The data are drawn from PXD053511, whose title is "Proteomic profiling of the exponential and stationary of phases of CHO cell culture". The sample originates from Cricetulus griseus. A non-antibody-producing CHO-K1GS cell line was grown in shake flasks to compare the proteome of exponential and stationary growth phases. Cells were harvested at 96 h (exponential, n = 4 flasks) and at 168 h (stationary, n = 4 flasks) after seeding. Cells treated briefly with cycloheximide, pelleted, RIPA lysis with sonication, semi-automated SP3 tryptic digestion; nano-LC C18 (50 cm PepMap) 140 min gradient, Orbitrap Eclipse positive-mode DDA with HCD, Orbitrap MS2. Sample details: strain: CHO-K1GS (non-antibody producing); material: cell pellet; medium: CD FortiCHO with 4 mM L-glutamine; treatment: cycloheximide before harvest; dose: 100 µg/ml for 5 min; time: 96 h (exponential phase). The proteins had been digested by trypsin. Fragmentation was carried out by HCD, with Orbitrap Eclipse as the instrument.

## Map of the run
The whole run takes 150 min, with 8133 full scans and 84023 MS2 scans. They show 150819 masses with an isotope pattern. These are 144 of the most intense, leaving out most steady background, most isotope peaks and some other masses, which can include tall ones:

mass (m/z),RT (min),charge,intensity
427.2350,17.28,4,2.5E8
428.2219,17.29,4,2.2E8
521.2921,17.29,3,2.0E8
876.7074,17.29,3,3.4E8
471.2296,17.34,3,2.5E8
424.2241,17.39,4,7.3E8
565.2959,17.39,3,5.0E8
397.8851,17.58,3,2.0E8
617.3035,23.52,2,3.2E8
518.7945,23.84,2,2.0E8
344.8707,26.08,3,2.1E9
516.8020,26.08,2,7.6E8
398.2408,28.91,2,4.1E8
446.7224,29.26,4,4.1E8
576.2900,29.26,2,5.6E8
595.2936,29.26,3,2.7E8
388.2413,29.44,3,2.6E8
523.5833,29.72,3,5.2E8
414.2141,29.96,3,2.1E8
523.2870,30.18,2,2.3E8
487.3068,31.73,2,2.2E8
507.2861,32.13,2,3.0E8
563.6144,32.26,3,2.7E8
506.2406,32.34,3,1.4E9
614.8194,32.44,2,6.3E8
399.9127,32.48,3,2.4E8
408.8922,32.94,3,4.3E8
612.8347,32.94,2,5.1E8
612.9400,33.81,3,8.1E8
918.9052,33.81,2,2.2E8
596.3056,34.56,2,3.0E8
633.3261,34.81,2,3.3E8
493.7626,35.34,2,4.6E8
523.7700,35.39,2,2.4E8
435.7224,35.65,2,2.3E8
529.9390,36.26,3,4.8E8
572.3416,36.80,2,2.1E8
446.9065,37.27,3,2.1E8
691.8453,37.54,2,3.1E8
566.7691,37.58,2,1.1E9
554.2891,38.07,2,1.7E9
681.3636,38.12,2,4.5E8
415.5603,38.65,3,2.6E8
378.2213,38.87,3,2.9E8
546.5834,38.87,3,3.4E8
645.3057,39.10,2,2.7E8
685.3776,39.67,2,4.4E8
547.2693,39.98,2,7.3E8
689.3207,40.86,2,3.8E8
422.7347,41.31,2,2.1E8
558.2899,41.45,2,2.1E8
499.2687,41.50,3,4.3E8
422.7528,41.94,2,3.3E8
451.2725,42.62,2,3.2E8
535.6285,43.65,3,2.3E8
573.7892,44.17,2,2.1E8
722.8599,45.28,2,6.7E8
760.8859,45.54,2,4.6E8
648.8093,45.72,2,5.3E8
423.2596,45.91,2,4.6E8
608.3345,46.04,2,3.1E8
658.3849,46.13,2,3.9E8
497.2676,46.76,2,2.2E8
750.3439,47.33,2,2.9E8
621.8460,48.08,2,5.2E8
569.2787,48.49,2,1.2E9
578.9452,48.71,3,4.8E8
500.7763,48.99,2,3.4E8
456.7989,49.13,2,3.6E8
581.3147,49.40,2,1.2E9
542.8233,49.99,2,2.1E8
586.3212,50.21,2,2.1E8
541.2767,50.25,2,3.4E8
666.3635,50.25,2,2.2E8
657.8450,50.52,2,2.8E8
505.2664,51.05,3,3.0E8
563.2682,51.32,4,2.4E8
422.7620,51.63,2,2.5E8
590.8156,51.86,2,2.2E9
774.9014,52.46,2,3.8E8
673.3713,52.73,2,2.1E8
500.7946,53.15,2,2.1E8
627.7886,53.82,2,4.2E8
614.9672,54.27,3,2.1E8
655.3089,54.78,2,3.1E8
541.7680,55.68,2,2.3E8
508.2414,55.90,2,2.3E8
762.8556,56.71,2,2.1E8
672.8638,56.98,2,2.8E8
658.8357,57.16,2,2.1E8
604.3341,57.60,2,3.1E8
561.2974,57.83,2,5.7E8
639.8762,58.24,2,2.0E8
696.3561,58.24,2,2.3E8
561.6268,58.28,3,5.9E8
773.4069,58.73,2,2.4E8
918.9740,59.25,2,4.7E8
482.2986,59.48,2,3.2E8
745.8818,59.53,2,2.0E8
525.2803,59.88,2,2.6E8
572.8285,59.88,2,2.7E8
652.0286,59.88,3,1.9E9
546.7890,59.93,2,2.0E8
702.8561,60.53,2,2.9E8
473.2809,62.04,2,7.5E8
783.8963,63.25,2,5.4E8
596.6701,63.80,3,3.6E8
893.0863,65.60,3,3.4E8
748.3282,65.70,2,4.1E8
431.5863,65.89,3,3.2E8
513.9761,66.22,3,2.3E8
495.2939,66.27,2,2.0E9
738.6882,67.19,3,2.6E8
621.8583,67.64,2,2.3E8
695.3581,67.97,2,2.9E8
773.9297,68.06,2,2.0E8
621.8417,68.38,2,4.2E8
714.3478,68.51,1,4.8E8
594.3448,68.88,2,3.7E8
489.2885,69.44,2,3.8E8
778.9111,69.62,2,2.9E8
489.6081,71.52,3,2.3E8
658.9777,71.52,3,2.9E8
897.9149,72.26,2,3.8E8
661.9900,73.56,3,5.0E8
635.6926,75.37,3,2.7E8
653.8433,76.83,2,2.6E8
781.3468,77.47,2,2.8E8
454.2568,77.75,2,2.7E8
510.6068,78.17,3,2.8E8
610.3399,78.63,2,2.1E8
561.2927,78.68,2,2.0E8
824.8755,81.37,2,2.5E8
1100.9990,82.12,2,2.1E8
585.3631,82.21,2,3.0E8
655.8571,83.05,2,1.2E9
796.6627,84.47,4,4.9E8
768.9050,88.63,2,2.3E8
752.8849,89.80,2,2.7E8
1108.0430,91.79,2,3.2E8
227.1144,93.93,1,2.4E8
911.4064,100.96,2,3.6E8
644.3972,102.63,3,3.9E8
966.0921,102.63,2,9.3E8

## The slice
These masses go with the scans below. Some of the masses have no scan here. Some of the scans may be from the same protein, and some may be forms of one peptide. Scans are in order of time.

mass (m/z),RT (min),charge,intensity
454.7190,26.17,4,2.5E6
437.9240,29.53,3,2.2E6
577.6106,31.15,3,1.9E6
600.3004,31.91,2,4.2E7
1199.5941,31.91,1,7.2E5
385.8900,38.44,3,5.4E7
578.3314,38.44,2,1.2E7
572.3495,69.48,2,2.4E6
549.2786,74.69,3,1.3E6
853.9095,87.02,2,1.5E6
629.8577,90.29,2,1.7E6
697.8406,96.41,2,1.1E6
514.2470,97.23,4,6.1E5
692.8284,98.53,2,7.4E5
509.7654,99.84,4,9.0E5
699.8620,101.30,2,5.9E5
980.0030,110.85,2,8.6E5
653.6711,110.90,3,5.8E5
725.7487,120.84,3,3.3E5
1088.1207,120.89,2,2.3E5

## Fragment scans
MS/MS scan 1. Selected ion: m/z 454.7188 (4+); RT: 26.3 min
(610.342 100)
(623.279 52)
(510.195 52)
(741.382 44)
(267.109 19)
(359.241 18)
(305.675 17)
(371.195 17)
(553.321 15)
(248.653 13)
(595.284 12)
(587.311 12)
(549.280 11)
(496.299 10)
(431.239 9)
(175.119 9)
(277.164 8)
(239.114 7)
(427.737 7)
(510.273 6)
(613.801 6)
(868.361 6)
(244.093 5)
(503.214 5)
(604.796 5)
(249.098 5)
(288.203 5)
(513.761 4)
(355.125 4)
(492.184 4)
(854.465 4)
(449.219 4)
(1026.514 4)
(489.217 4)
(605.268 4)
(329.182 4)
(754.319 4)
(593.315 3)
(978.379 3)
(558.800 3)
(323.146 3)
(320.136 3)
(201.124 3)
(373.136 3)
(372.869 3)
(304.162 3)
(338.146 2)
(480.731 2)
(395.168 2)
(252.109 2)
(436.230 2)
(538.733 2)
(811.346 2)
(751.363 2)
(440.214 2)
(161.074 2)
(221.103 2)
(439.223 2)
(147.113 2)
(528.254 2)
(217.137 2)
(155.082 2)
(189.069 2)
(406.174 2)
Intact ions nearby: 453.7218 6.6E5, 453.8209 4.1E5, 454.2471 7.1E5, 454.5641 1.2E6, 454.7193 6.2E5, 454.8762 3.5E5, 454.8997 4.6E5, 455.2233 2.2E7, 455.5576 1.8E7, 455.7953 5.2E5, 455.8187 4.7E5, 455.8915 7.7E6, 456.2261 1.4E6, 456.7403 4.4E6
Fragment ions: no assignments
Suggested sequence: no reliable match
A peptide near this m/z would explain some peaks: HEAGDIMGGHAIR (3+, m/z 455.22): 175.119: y1; 267.109: b2; 288.203: y2; 338.146: b3; 359.241: y3; 395.168: b4; 496.299: y4; 510.195: b5; 553.321: y5; 610.342: y6; 623.279: b6; 741.382: y7; 754.319: b7; 811.346: b8; 854.465: y8; 868.361: b9; 1026.514: y10

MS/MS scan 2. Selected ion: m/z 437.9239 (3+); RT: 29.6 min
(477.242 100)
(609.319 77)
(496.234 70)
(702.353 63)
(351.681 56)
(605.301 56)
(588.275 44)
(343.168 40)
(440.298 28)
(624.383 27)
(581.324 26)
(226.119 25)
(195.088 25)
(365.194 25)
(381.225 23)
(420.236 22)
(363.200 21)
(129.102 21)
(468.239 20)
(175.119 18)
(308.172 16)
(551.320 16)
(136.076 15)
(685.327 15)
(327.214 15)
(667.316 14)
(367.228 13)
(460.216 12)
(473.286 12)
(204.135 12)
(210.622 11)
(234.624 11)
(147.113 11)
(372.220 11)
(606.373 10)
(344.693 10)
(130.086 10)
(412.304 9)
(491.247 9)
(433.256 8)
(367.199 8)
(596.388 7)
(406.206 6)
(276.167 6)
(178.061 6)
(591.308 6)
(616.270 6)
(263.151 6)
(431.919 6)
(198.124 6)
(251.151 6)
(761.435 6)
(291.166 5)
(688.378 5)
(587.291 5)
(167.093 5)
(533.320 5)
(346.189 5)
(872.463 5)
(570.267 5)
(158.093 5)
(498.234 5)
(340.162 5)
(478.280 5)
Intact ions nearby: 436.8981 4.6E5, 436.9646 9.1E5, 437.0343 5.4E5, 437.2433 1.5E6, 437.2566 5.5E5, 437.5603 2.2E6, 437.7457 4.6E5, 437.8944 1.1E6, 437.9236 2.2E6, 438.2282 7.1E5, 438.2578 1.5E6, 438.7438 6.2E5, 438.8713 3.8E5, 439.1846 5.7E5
Fragment ions: 147.113: y1; 204.135: y2; 367.199: y3; 551.320: y5; 688.378: y6; 344.693: y6(2+); 872.463: y8; 327.214: b3; 440.298: b4; 624.383: b6; 381.225: b7(2+); 473.286: b9(2+); 129.102: y1-H2O; 130.086: y1-NH3; 606.373: b6-H2O; 372.220: b7-H2O(2+); 412.304: a4; 596.388: a6; 431.919: precursor-H2O(3+); 136.076: imm. Y
Suggested sequence: RAVIPSHLAYGK (almost certain)
From: peptidylprolyl isomerase (Fkbp11, A0A9J7FAH4)
Looks chimeric with: GHLGMLPQNSTR (3+, m/z 437.56): 175.119: y1; 195.088: b2; 276.167: y2; 308.172: b3; 363.200: y3; 365.194: b4; 477.242: y4; 496.234: b5; 605.301: y5; 609.319: b6; 702.353: y6

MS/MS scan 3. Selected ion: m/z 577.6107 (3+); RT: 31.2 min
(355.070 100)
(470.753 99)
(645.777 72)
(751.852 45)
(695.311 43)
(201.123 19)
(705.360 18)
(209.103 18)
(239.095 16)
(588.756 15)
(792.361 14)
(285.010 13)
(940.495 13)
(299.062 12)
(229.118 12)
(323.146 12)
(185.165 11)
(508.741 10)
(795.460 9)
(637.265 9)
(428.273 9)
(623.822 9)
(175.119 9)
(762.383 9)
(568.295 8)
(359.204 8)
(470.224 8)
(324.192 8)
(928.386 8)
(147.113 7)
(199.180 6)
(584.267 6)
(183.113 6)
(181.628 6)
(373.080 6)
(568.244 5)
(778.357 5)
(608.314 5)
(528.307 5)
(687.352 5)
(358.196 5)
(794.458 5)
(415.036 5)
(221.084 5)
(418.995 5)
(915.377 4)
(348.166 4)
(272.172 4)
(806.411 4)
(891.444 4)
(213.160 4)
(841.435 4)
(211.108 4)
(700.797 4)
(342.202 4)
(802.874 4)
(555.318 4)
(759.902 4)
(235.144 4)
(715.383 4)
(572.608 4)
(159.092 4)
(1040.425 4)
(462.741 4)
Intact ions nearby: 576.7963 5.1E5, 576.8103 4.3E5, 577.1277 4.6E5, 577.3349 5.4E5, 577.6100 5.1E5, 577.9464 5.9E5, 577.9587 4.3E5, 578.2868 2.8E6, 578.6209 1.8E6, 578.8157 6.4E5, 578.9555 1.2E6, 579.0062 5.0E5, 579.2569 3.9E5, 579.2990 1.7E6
Fragment ions: 175.119: y1; 272.172: y2; 428.273: y3; 715.383: y6; 358.196: y6(2+); 508.741: y9(2+); 588.756: y10(2+); 645.777: y11(2+); 695.311: y12(2+); 751.852: y13(2+); 229.118: b2; 342.202: b3; 555.318: b5; 637.265: y11-NH3(2+); 211.108: b2-H2O; 324.192: b3-H2O; 201.123: a2
Suggested sequence: EVLVNC[Carbamidomethyl]GEDTADRPR (almost certain)
From: Cytochrome P450 (LOC100771066, A0A9J7FKJ9)

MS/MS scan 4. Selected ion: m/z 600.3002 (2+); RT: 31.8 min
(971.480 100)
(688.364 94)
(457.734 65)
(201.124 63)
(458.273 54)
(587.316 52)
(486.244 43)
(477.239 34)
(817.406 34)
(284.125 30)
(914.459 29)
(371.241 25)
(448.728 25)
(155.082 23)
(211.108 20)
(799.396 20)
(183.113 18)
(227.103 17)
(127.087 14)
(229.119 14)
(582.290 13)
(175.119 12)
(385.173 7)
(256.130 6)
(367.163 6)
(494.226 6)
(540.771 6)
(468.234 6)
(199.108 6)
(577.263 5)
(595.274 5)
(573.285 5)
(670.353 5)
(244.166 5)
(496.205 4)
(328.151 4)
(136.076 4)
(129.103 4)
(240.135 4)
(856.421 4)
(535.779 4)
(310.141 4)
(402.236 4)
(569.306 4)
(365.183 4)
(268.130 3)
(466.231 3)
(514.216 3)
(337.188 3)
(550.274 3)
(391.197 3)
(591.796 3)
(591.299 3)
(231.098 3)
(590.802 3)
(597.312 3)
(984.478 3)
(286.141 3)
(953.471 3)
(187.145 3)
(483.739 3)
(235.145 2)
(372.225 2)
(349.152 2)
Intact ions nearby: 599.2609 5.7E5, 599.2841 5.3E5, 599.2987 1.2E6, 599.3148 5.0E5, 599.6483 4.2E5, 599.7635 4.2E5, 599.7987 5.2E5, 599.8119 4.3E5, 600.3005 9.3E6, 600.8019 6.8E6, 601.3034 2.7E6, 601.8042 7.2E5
Fragment ions: 175.119: y1; 371.241: y3; 458.273: y4; 587.316: y5; 688.364: y6; 817.406: y7; 914.459: y8; 457.734: y8(2+); 971.480: y9; 486.244: y9(2+); 535.779: y10(2+); 229.119: b2; 286.141: b3; 569.306: y5-H2O; 670.353: y6-H2O; 799.396: y7-H2O; 448.728: y8-H2O(2+); 953.471: y9-H2O; 477.239: y9-H2O(2+); 211.108: b2-H2O; 268.130: b3-H2O; 365.183: b4-H2O; 494.226: b5-H2O; 595.274: b6-H2O; 201.124: a2; 591.299: precursor-H2O(2+); 127.087: int GP-CO; 155.082: int GP; 199.108: int PE-CO; 227.103: int PE; 231.098: int ET; 284.125: int GPE; 310.141: int PET-H2O; 328.151: int PET; 385.173: int GPET; 591.796: precursor-H2O(2+) iso1
Suggested sequence: EVGPETESPVR (almost certain)
From: peptidylprolyl isomerase (Fkbp11, A0A9J7FAH4)

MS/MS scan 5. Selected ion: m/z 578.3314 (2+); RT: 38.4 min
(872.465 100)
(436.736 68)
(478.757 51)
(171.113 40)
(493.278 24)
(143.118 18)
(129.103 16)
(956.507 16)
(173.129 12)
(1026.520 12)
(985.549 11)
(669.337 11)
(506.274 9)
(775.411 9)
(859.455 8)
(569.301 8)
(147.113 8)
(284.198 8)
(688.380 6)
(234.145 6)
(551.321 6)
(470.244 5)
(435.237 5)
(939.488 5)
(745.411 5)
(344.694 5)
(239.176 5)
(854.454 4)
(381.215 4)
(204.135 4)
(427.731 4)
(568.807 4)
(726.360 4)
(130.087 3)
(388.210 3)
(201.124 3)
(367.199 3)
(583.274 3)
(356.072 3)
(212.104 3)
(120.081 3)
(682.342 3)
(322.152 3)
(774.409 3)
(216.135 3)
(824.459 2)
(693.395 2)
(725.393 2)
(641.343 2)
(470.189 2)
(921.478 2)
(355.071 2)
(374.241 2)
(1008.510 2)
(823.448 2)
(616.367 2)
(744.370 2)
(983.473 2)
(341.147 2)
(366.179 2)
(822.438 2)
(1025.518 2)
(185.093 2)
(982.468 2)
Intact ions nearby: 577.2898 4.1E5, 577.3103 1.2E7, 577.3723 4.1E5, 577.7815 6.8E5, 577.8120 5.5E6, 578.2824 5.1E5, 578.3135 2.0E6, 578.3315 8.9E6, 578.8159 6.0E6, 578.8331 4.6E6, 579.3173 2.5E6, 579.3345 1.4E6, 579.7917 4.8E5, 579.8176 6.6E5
Against scan 2, the neutral mass is about 156.10 Da lighter. The peaks in common include scan 2's y1, y2, y3, y5, y6, y6(2+) and y8. Moved by the same mass: scan 2's b3 to 171.113 (b2 here), b4 to 284.198 (b3 here).
Fragment ions: 147.113: y1; 204.135: y2; 367.199: y3; 551.321: y5; 688.380: y6; 344.694: y6(2+); 775.411: y7; 388.210: y7(2+); 872.465: y8; 436.736: y8(2+); 985.549: y9; 493.278: y9(2+); 171.113: b2; 284.198: b3; 129.103: y1-H2O; 130.087: y1-NH3; 854.454: y8-H2O; 427.731: y8-H2O(2+); 143.118: a2; 185.093: int PS; 322.152: int PSH; 435.237: int IPSH; 506.274: int PSHLA; 669.337: int PSHLAY
Suggested sequence: AVIPSHLAYGK (almost certain)
From: peptidylprolyl isomerase (Fkbp11, A0A9J7FAH4)

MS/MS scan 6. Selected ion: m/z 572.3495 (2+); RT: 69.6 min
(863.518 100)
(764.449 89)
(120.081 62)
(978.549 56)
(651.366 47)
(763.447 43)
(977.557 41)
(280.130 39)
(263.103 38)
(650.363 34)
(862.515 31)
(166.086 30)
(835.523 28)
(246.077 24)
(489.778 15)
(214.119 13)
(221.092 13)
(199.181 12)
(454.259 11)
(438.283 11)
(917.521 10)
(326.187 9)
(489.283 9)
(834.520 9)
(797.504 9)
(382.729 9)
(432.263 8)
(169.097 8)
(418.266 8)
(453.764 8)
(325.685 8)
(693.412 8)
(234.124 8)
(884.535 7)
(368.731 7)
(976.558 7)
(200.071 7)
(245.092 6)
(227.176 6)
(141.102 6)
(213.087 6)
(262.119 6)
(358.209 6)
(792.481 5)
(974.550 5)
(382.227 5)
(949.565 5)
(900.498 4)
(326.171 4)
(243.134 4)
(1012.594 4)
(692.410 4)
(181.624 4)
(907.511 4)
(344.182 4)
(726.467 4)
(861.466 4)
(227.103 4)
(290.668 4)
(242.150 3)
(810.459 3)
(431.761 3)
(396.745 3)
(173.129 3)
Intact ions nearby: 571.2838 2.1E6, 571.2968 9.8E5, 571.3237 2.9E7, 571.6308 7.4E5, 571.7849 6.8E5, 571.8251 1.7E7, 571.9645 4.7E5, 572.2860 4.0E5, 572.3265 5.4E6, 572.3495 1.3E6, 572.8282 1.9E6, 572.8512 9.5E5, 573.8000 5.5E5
Fragment ions: 917.521: y8; 227.176: b2; 726.467: b6; 797.504: b7; 884.535: b8; 1012.594: b9; 242.150: y2-H2O; 243.134: y2-NH3; 900.498: y8-NH3; 199.181: a2; 120.081: imm. F
Suggested sequence: ILFRPVASQL (more likely than not)
From: Prohibitin (Phb, G3HJP6), if the peptide is right

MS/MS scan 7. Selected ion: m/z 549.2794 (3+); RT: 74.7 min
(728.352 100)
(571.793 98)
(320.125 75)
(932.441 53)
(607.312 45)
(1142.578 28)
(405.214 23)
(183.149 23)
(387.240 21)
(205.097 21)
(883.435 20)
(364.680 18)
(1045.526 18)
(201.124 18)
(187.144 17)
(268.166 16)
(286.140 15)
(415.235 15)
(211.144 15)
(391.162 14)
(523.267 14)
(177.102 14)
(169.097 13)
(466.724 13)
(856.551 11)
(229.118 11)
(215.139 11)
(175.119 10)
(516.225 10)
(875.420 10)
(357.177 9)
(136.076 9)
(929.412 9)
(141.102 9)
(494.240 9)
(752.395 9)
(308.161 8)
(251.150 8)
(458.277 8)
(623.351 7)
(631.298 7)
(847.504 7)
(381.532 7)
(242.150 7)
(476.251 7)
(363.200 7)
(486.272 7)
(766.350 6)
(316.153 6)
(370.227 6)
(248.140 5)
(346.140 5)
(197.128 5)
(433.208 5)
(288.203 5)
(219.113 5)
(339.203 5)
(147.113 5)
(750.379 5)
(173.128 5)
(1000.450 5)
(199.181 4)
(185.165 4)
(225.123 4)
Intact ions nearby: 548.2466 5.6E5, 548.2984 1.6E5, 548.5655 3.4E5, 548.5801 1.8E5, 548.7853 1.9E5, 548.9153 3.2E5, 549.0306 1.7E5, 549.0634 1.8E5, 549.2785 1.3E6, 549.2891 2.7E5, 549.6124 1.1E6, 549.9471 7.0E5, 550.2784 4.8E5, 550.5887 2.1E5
Fragment ions: 175.119: y1; 363.200: y3; 494.240: y4; 631.298: y5; 316.153: y5(2+); 728.352: y6; 364.680: y6(2+); 875.420: y7; 932.441: y8; 466.724: y8(2+); 1045.526: y9; 523.267: y9(2+); 1142.578: y10; 571.793: y10(2+); 607.312: y11(2+); 205.097: b2; 320.125: b3; 433.208: b4; 177.102: a2; 405.214: a4; 141.102: int AP-CO; 169.097: int AP; 183.149: int PL-CO; 201.124: int DI-CO; 211.144: int PL; 229.118: int DI; 268.166: int PLG; 286.140: int GDI; 339.203: int APLG; 357.177: int GDIA; 415.235: int PLGF
Suggested sequence: FGDIAPLGFPHMTSR (almost certain)
From: Cytochrome P450 (LOC100771066, A0A9J7FKJ9)

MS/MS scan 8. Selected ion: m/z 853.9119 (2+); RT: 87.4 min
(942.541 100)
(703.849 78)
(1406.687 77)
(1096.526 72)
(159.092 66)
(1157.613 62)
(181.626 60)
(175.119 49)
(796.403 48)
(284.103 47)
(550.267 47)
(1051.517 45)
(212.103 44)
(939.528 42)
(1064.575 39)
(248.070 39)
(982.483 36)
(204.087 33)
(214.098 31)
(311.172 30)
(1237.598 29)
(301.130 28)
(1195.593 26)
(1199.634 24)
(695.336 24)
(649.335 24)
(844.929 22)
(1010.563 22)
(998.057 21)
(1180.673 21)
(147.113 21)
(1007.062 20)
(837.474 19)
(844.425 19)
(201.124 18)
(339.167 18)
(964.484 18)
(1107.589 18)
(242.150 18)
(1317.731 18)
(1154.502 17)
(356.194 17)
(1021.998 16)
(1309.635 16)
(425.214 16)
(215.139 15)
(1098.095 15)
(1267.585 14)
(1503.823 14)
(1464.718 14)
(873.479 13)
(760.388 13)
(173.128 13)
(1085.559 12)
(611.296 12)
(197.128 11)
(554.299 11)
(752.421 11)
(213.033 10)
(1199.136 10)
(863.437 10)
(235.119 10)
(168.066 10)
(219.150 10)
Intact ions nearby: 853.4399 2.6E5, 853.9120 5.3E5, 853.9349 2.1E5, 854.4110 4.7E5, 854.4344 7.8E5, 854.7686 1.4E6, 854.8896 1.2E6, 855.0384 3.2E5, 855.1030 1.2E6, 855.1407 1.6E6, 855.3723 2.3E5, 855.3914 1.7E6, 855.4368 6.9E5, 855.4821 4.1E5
Fragment ions: 147.113: y1; 550.267: y6; 649.335: y7; 796.403: y8; 982.483: y9; 1096.526: y10; 1195.593: y11; 1309.635: y12; 1406.687: y13; 703.849: y13(2+); 301.130: b2; 611.296: b5; 695.336: y13-NH3(2+); 284.103: b2-NH3; 311.172: int PNV; 425.214: int NPNV; 159.092: imm. W
Suggested sequence: WNPNVNWFVGGGTMK (almost certain)
From: MAM domain-containing protein 2 (Mamdc2, A0A9J7JCN3)
Looks chimeric with: SC[Carbamidomethyl]WDEPLGISVHGLAPEQPVTLR (3+, m/z 854.43): 175.119: y1; 248.070: b2; 939.528: y8; 1010.563: y9; 1180.673: y11; 1317.731: y12; 1503.823: y14

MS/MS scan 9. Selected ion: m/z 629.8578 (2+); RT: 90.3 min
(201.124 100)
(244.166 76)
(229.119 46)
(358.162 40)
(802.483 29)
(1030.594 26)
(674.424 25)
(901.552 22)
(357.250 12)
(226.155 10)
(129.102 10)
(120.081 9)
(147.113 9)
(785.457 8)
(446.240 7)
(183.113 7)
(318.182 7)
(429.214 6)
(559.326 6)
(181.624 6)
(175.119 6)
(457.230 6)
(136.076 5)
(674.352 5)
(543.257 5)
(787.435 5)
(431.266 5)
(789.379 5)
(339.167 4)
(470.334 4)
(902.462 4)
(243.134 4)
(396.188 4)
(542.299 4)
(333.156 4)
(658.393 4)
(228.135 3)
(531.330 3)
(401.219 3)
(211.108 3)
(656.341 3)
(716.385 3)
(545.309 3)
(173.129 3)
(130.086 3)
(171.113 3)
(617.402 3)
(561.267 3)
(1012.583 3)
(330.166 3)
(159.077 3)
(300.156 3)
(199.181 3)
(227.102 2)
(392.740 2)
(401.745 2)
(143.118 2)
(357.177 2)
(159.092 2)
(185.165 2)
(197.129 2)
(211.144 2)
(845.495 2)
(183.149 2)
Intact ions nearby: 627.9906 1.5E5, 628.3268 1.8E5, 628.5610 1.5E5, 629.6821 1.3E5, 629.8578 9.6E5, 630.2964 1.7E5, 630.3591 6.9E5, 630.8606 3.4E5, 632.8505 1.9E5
Fragment ions: 147.113: y1; 244.166: y2; 357.250: y3; 470.334: y4; 617.402: y5; 674.424: y6; 802.483: y7; 401.745: y7(2+); 901.552: y8; 1030.594: y9; 229.119: b2; 358.162: b3; 457.230: b4; 789.379: b7; 902.462: b8; 129.102: y1-H2O; 130.086: y1-NH3; 226.155: y2-H2O; 785.457: y7-NH3; 1012.583: y9-H2O; 211.108: b2-H2O; 201.124: a2; 330.166: a3; 183.149: int IP-CO; 211.144: int IP; 228.135: int VQ; 243.134: int IE; 318.182: int GFL; 333.156: int QGF; 339.167: int EVQ-H2O; 357.177: int EVQ; 431.266: int GFLI; 446.240: int QGFL; 120.081: imm. F
Suggested sequence: DIEVQGFLIPK (almost certain)
From: Cytochrome P450 (LOC100771066, A0A9J7FKJ9)

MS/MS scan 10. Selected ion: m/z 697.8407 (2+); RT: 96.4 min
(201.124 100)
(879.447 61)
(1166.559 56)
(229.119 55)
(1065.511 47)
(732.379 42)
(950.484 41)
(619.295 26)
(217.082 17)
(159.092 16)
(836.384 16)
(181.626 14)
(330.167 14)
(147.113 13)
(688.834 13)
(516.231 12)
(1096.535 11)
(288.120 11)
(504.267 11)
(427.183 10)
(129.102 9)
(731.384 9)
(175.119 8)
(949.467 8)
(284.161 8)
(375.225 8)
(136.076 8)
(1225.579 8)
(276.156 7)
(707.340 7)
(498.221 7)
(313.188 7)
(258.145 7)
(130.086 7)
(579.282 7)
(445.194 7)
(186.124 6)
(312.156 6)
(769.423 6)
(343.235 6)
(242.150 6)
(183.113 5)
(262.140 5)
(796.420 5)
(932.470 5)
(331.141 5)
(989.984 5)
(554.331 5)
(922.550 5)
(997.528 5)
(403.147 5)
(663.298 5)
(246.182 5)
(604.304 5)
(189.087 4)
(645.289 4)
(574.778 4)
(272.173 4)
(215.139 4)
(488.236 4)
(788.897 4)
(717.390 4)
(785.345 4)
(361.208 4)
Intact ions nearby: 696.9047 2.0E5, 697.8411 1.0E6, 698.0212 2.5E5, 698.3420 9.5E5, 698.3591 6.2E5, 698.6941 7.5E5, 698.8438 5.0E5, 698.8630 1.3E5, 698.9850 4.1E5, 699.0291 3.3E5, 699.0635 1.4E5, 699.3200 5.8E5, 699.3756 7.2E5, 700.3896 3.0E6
Fragment ions: 147.113: y1; 276.156: y2; 375.225: y3; 504.267: y4; 619.295: y5; 732.379: y6; 879.447: y7; 950.484: y8; 1065.511: y9; 1166.559: y10; 229.119: b2; 330.167: b3; 445.194: b4; 516.231: b5; 663.298: b6; 129.102: y1-H2O; 130.086: y1-NH3; 258.145: y2-H2O; 932.470: y8-H2O; 574.778: y10-H2O(2+); 312.156: b3-H2O; 427.183: b4-H2O; 498.221: b5-H2O; 645.289: b6-H2O; 201.124: a2; 488.236: a5; 688.834: precursor-H2O(2+); 189.087: int TD-CO; 215.139: int LT; 217.082: int TD; 288.120: int TDA
Suggested sequence: DLTDAFLDEVEK (almost certain)
From: Cytochrome P450 (LOC100771066, A0A9J7FKJ9)
Looks chimeric with: LQALQSQVEFLEQSMVDK (3+, m/z 698.36): 242.150: b2; 262.140: y2; 313.188: b3; 361.208: y3; 554.331: b5; 579.282: y5; 707.340: y6; 769.423: b7; 836.384: y7; 949.467: y8; 997.528: b9; 1096.535: y9; 1225.579: y10

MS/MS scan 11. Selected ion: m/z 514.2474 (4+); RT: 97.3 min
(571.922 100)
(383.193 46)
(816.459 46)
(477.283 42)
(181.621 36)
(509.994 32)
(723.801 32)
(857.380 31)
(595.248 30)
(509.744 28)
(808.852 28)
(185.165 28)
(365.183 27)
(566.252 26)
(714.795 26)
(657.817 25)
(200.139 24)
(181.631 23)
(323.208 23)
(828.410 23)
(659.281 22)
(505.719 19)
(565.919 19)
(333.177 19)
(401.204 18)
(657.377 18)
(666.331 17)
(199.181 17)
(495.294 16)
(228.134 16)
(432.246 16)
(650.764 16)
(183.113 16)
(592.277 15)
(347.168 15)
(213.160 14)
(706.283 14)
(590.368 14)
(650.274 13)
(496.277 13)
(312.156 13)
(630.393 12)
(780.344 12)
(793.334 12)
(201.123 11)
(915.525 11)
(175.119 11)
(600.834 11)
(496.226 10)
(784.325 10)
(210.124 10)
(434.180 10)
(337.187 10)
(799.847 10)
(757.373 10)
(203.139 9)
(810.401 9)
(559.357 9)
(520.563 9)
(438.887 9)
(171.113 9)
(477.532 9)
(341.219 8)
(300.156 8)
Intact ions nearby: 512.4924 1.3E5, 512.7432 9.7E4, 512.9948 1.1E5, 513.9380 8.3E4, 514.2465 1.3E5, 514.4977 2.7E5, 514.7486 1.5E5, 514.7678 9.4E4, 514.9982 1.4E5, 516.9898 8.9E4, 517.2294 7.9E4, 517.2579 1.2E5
Fragment ions: 333.177: y3; 432.246: y4; 592.277: y5; 595.248: y10(2+); 659.281: y11(2+); 723.801: y12(2+); 780.344: y13(2+); 808.852: y14(2+); 857.380: y15(2+); 228.134: b2; 341.219: b3; 495.294: b5; 650.274: y11-H2O(2+); 650.764: y11-NH3(2+); 714.795: y12-H2O(2+); 799.847: y14-H2O(2+); 210.124: b2-H2O; 323.208: b3-H2O; 477.283: b5-H2O; 590.368: b6-H2O; 200.139: a2; 509.744: precursor-H2O(4+); 509.994: precursor-NH3(4+); 171.113: int GL; 183.113: int SL-H2O; 185.165: int VI-CO; 201.123: int SL; 213.160: int VI; 300.156: int GLE
Suggested sequence: QVIPGLEQSLLDMC[Carbamidomethyl]VGEK with a calcium ion in place of two protons (+37.947 Da) (unlocalised) (highly likely)
From: peptidylprolyl isomerase (Fkbp11, A0A9J7FAH4)

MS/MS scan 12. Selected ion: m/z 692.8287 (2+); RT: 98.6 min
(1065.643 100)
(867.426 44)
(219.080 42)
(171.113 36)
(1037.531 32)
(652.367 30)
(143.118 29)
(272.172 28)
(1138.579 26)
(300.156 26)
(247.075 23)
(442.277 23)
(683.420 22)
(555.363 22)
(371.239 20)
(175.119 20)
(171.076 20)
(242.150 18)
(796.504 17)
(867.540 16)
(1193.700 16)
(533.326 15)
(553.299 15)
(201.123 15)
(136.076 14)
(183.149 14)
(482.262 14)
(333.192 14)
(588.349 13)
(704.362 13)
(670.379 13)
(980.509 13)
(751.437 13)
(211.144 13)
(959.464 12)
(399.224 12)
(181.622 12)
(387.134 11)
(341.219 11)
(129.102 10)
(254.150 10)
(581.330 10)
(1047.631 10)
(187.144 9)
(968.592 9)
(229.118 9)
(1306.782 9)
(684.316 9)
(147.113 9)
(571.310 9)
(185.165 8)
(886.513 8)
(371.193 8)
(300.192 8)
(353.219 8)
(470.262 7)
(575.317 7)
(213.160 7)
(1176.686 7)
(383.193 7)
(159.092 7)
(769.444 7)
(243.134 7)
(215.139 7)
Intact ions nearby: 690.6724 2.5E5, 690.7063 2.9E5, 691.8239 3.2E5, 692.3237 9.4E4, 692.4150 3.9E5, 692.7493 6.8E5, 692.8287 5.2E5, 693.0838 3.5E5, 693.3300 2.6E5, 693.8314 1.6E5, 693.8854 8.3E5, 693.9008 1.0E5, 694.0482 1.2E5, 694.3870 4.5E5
Fragment ions: 147.113: y1; 333.192: y2; 575.317: y4; 704.362: y5; 867.426: y6; 980.509: y7; 1037.531: y8; 1138.579: y9; 247.075: b2; 129.102: y1-H2O; 387.134: b4-H2O; 219.080: a2; 684.316: precursor-NH3(2+); 136.076: imm. Y; 159.092: imm. W
Suggested sequence: DMTGLYEEIWK (almost certain)
From: MAM domain-containing protein 2 (Mamdc2, A0A9J7JCN3)
Looks chimeric with: AVEVATVVIQPTALQLAVPR (3+, m/z 692.41): 171.113: b2; 175.119: y1; 272.172: y2; 300.156: b3; 371.239: y3; 399.224: b4; 442.277: y4; 470.262: b5; 555.363: y5; 571.310: b6; 670.379: b7; 683.420: y6; 769.444: b8; 796.504: y7; 867.540: y8; 968.592: y9; 1065.643: y10; 1193.700: y11; 1306.782: y12

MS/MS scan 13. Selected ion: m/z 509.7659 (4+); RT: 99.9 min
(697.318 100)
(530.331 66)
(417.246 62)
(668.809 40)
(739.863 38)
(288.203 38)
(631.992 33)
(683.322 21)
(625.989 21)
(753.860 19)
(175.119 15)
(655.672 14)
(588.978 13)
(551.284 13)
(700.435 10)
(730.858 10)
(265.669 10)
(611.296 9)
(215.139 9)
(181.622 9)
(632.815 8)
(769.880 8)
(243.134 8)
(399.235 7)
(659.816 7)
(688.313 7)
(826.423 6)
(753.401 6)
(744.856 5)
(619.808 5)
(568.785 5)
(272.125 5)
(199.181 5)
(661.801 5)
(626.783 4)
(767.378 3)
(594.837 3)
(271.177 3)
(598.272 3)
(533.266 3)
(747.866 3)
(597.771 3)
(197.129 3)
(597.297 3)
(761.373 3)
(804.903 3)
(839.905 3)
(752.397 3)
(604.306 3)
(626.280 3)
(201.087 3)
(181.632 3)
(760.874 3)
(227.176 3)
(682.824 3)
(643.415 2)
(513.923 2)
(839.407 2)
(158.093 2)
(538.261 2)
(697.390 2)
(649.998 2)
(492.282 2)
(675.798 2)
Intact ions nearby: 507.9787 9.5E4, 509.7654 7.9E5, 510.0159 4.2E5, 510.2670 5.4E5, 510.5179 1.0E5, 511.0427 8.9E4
Fragment ions: 175.119: y1; 288.203: y2; 417.246: y3; 530.331: y4; 265.669: y4(2+); 643.415: y5; 700.435: y6; 769.880: y15(2+); 826.423: y16(2+); 272.125: b3; 158.093: y1-NH3; 271.177: y2-NH3; 399.235: y3-H2O; 760.874: y15-H2O(2+); 761.373: y15-NH3(2+); 752.397: b8-H2O
Suggested sequence: AAELIANSLATAGDGLIELR, carrying a calcium ion in place of two protons (+37.947 Da) at an undetermined site (about even)
From: Prohibitin (Phb, G3HJP6), if the peptide is right

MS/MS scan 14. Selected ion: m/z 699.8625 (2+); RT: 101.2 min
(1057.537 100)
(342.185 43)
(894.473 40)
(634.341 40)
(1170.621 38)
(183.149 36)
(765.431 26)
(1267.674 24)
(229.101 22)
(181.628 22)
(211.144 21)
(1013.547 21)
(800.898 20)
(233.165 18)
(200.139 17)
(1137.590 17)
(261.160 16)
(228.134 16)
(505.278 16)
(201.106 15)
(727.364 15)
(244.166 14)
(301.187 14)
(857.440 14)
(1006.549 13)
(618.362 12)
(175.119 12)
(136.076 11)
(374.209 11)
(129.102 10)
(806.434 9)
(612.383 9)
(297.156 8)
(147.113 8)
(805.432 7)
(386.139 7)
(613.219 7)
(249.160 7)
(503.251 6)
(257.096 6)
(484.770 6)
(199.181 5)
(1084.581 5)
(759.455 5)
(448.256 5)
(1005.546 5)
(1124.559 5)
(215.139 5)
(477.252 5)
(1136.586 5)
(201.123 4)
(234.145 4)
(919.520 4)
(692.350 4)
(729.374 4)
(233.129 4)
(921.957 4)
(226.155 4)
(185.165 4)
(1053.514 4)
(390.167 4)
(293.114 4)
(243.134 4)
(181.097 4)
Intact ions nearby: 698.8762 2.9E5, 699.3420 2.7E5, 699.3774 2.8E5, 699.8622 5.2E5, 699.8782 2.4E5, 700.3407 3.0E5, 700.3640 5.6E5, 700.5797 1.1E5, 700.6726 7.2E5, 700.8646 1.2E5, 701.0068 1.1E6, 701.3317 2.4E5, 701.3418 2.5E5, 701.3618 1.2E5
Fragment ions: 147.113: y1; 244.166: y2; 301.187: y3; 448.256: y4; 505.278: y5; 618.362: y6; 765.431: y7; 894.473: y8; 1057.537: y9; 1170.621: y10; 1267.674: y11; 634.341: y11(2+); 229.101: b2; 342.185: b3; 129.102: y1-H2O; 226.155: y2-H2O; 201.106: a2; 183.149: int PI-CO; 211.144: int PI; 293.114: int YE; 374.209: int PIY; 503.251: int PIYE; 136.076: imm. Y
Suggested sequence: MPIYEFLGFGPK (almost certain)
From: Cytochrome P450 (LOC100771066, A0A9J7FKJ9)
Looks chimeric with: LFMSLLEDTLSK (2+, m/z 698.88): 234.145: y2; 261.160: b2; 692.350: y6; 805.432: y7; 1005.546: y9; 1136.586: y10

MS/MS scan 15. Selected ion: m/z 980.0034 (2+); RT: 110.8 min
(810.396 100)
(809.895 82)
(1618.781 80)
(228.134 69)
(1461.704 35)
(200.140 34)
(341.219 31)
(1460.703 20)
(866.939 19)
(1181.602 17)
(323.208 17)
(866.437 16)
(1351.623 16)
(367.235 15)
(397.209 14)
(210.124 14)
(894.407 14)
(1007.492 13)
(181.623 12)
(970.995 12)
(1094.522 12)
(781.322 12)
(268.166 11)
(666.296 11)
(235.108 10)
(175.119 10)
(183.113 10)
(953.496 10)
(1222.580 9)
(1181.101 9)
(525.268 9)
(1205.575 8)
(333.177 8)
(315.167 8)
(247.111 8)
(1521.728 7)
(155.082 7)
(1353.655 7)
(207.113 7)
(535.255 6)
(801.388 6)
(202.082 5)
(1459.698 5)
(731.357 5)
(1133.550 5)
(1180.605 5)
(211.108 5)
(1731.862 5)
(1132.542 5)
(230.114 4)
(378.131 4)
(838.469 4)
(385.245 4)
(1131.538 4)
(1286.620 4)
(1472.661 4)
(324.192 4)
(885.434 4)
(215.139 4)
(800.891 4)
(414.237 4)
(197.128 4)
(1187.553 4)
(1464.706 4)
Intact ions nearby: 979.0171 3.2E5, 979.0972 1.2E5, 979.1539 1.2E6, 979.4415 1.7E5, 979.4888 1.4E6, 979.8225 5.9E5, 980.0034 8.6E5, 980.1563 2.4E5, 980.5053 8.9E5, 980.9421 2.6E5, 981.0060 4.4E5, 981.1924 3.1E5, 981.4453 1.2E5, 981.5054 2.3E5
Relative to scan 11, this peptide measures about 94.97 Da lighter. The peaks in common include that scan's b2, b3 and y3. Moved by the same mass, divided by the ion's charge: that scan's y15(2+) to 809.895.
Fragment ions: 333.177: y3; 535.255: y5; 666.296: y6; 781.322: y7; 894.407: y8; 1007.492: y9; 1094.522: y10; 1222.580: y11; 1351.623: y12; 1464.706: y13; 1521.728: y14; 1618.781: y15; 809.895: y15(2+); 1731.862: y16; 866.437: y16(2+); 228.134: b2; 341.219: b3; 315.167: y3-H2O; 414.237: y4-H2O; 800.891: y15-H2O(2+); 801.388: y15-NH3(2+); 210.124: b2-H2O; 211.108: b2-NH3; 323.208: b3-H2O; 324.192: b3-NH3; 200.140: a2; 970.995: precursor-H2O(2+); 155.082: int PG; 268.166: int IPG; 367.235: int VIPG; 397.209: int PGLE; 525.268: int PGLEQ; 810.396: y15(2+) iso1; 866.939: y16(2+) iso1
Suggested sequence: QVIPGLEQSLLDMCVGEK (almost certain)
From: peptidylprolyl isomerase (Fkbp11, A0A9J7FAH4)

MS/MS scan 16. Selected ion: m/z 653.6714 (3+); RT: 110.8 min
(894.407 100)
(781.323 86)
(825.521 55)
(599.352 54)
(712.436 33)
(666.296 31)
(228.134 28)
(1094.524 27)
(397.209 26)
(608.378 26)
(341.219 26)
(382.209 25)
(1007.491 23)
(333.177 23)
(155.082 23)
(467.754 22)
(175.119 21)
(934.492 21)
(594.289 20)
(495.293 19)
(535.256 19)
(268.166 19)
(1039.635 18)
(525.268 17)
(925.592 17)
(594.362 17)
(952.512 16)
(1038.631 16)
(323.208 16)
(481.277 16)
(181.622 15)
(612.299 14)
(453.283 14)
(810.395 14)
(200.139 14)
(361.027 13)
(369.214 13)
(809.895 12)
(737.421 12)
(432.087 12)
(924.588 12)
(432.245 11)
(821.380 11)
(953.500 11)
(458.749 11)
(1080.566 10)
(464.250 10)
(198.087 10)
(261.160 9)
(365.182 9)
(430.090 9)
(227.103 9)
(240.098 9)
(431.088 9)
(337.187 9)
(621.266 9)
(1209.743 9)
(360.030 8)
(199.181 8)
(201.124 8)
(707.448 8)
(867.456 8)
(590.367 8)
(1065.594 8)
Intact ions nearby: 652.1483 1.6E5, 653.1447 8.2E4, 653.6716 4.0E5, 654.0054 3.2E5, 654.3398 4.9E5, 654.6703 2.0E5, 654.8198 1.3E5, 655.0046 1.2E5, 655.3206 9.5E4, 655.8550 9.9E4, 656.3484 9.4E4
Same neutral mass as scan 15, in a different charge state and at about the same time. Recurring here: that scan's y3, y5, y6, y7, y8, y9, y10 and y15(2+).
Fragment ions: 333.177: y3; 432.245: y4; 535.256: y5; 666.296: y6; 781.323: y7; 894.407: y8; 1007.491: y9; 1094.524: y10; 809.895: y15(2+); 228.134: b2; 341.219: b3; 495.293: b5; 608.378: b6; 737.421: b7; 952.512: b9; 1065.594: b10; 323.208: b3-H2O; 590.367: b6-H2O; 934.492: b9-H2O; 200.139: a2; 155.082: int PG; 201.124: int SL; 268.166: int IPG; 397.209: int PGLE; 525.268: int PGLEQ; 612.299: int PGLEQS; 810.395: y15(2+) iso1
Suggested sequence: QVIPGLEQSLLDMCVGEK (almost certain)
From: peptidylprolyl isomerase (Fkbp11, A0A9J7FAH4)

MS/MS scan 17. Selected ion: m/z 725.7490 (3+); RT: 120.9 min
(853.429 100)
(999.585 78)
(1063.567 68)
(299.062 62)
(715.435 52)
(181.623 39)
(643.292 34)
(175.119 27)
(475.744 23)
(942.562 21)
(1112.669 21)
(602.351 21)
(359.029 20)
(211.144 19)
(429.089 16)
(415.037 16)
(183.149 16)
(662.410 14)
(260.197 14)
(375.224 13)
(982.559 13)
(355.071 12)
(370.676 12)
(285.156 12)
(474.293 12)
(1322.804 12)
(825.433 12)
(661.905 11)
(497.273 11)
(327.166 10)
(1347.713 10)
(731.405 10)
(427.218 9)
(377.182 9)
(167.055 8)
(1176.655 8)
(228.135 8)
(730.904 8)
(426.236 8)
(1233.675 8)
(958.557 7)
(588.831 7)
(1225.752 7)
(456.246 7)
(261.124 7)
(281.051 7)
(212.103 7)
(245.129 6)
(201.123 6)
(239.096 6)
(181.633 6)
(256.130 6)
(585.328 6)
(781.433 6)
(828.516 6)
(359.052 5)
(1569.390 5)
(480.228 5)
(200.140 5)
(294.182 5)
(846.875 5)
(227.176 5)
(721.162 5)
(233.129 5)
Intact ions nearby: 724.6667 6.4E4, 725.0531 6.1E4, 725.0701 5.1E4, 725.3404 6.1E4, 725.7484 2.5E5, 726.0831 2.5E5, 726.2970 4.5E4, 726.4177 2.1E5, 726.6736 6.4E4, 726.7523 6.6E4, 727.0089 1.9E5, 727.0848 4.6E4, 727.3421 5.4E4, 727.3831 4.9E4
Fragment ions: 260.197: y2; 375.224: y3; 474.293: y4; 602.351: y5; 715.435: y6; 828.516: y7; 942.562: y8; 999.585: y9; 1112.669: y10; 1225.752: y11; 1322.804: y12; 661.905: y12(2+); 261.124: b2; 643.292: b6; 853.429: b8; 1063.567: b10; 1176.655: b11; 1233.675: b12; 1347.713: b13; 585.328: y5-NH3; 982.559: y9-NH3; 233.129: a2; 825.433: a8; 183.149: int PL-CO; 200.140: int NL-CO; 211.144: int PL; 227.176: int LL; 228.135: int NL; 285.156: int LGN; 456.246: int LQVD; 480.228: int PPGPM; 662.410: y12(2+) iso1
Suggested sequence: YPPGPMPLPLLGNLLQVDLK (highly likely)
From: Cytochrome P450 (LOC100771066, A0A9J7FKJ9)

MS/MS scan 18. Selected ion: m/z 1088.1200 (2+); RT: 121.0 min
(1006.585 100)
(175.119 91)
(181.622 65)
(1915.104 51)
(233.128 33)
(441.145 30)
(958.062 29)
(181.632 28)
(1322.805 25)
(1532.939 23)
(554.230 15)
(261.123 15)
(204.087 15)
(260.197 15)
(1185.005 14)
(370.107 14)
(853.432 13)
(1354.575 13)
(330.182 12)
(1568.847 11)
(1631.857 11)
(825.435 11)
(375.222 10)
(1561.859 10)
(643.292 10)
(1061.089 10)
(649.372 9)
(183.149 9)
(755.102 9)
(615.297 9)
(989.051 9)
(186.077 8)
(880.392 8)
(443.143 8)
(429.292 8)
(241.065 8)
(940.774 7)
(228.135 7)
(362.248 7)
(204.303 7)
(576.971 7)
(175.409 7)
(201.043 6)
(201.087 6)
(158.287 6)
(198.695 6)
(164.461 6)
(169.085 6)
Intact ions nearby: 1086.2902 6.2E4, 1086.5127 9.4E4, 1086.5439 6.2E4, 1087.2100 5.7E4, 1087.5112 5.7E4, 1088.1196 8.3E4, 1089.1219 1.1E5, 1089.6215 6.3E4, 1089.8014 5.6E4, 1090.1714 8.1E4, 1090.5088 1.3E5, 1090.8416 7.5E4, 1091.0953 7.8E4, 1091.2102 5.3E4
Same neutral mass as scan 17, in a different charge state and at about the same time. Recurring here: that scan's b2, b6, b8, y2, y3 and y12.
Fragment ions: 260.197: y2; 375.222: y3; 1322.805: y12; 1532.939: y14; 1915.104: y18; 958.062: y18(2+); 1006.585: y19(2+); 261.123: b2; 643.292: b6; 853.432: b8; 233.128: a2; 330.182: a3; 615.297: a6; 825.435: a8; 228.135: int NL; 649.372: int PMPLPL
Suggested sequence: YPPGPMPLPLLGNLLQVDLK (highly likely)
From: Cytochrome P450 (LOC100771066, A0A9J7FKJ9)

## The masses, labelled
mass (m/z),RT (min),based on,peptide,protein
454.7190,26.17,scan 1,unlabelled,-
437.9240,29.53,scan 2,RAVIPSHLAYGK,Fkbp11
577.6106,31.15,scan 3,EVLVNC[Carbamidomethyl]GEDTADRPR,Cytochrome P450 (A0A9J7FKJ9)
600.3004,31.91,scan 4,EVGPETESPVR,Fkbp11
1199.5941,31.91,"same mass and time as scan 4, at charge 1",EVGPETESPVR,Fkbp11
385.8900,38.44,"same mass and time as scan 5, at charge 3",AVIPSHLAYGK,Fkbp11
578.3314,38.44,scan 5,AVIPSHLAYGK,Fkbp11
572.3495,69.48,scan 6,ILFRPVASQL (uncertain),"Phb, if the peptide is right"
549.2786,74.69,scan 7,FGDIAPLGFPHMTSR,Cytochrome P450 (A0A9J7FKJ9)
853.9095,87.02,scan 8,WNPNVNWFVGGGTMK,Mamdc2
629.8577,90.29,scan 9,DIEVQGFLIPK,Cytochrome P450 (A0A9J7FKJ9)
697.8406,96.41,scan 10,DLTDAFLDEVEK,Cytochrome P450 (A0A9J7FKJ9)
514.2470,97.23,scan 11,"QVIPGLEQSLLDMC[Carbamidomethyl]VGEK plus a calcium ion in place of two protons (+37.947 Da), site not determined",Fkbp11
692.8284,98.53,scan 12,DMTGLYEEIWK,Mamdc2
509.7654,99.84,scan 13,AAELIANSLATAGDGLIELR with a calcium ion in place of two protons (+37.947 Da); the site is not settled (only a guess),"Phb, if the peptide is right"
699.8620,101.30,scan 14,MPIYEFLGFGPK,Cytochrome P450 (A0A9J7FKJ9)
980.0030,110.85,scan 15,QVIPGLEQSLLDMCVGEK,Fkbp11
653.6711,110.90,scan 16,QVIPGLEQSLLDMCVGEK,Fkbp11
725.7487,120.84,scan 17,YPPGPMPLPLLGNLLQVDLK,Cytochrome P450 (A0A9J7FKJ9)
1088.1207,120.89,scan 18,YPPGPMPLPLLGNLLQVDLK,Cytochrome P450 (A0A9J7FKJ9)

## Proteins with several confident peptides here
- Scans 2, 4, 5, 11, 15 and 16: 4 peptides of peptidylprolyl isomerase (Fkbp11, A0A9J7FAH4). These scans cover residues 26-36, 91-108 and 110-121 of its 221 residues.
- Scans 3, 7, 9, 10, 14, 17 and 18: 6 peptides of Cytochrome P450 (LOC100771066, A0A9J7FKJ9). These scans cover residues 36-55, 92-118, 273-284 and 369-394 of its 504 residues.
- Scans 8 and 12: 2 peptides of MAM domain-containing protein 2 (Mamdc2, A0A9J7JCN3). These scans cover residues 184-198 and 267-277 of its 686 residues.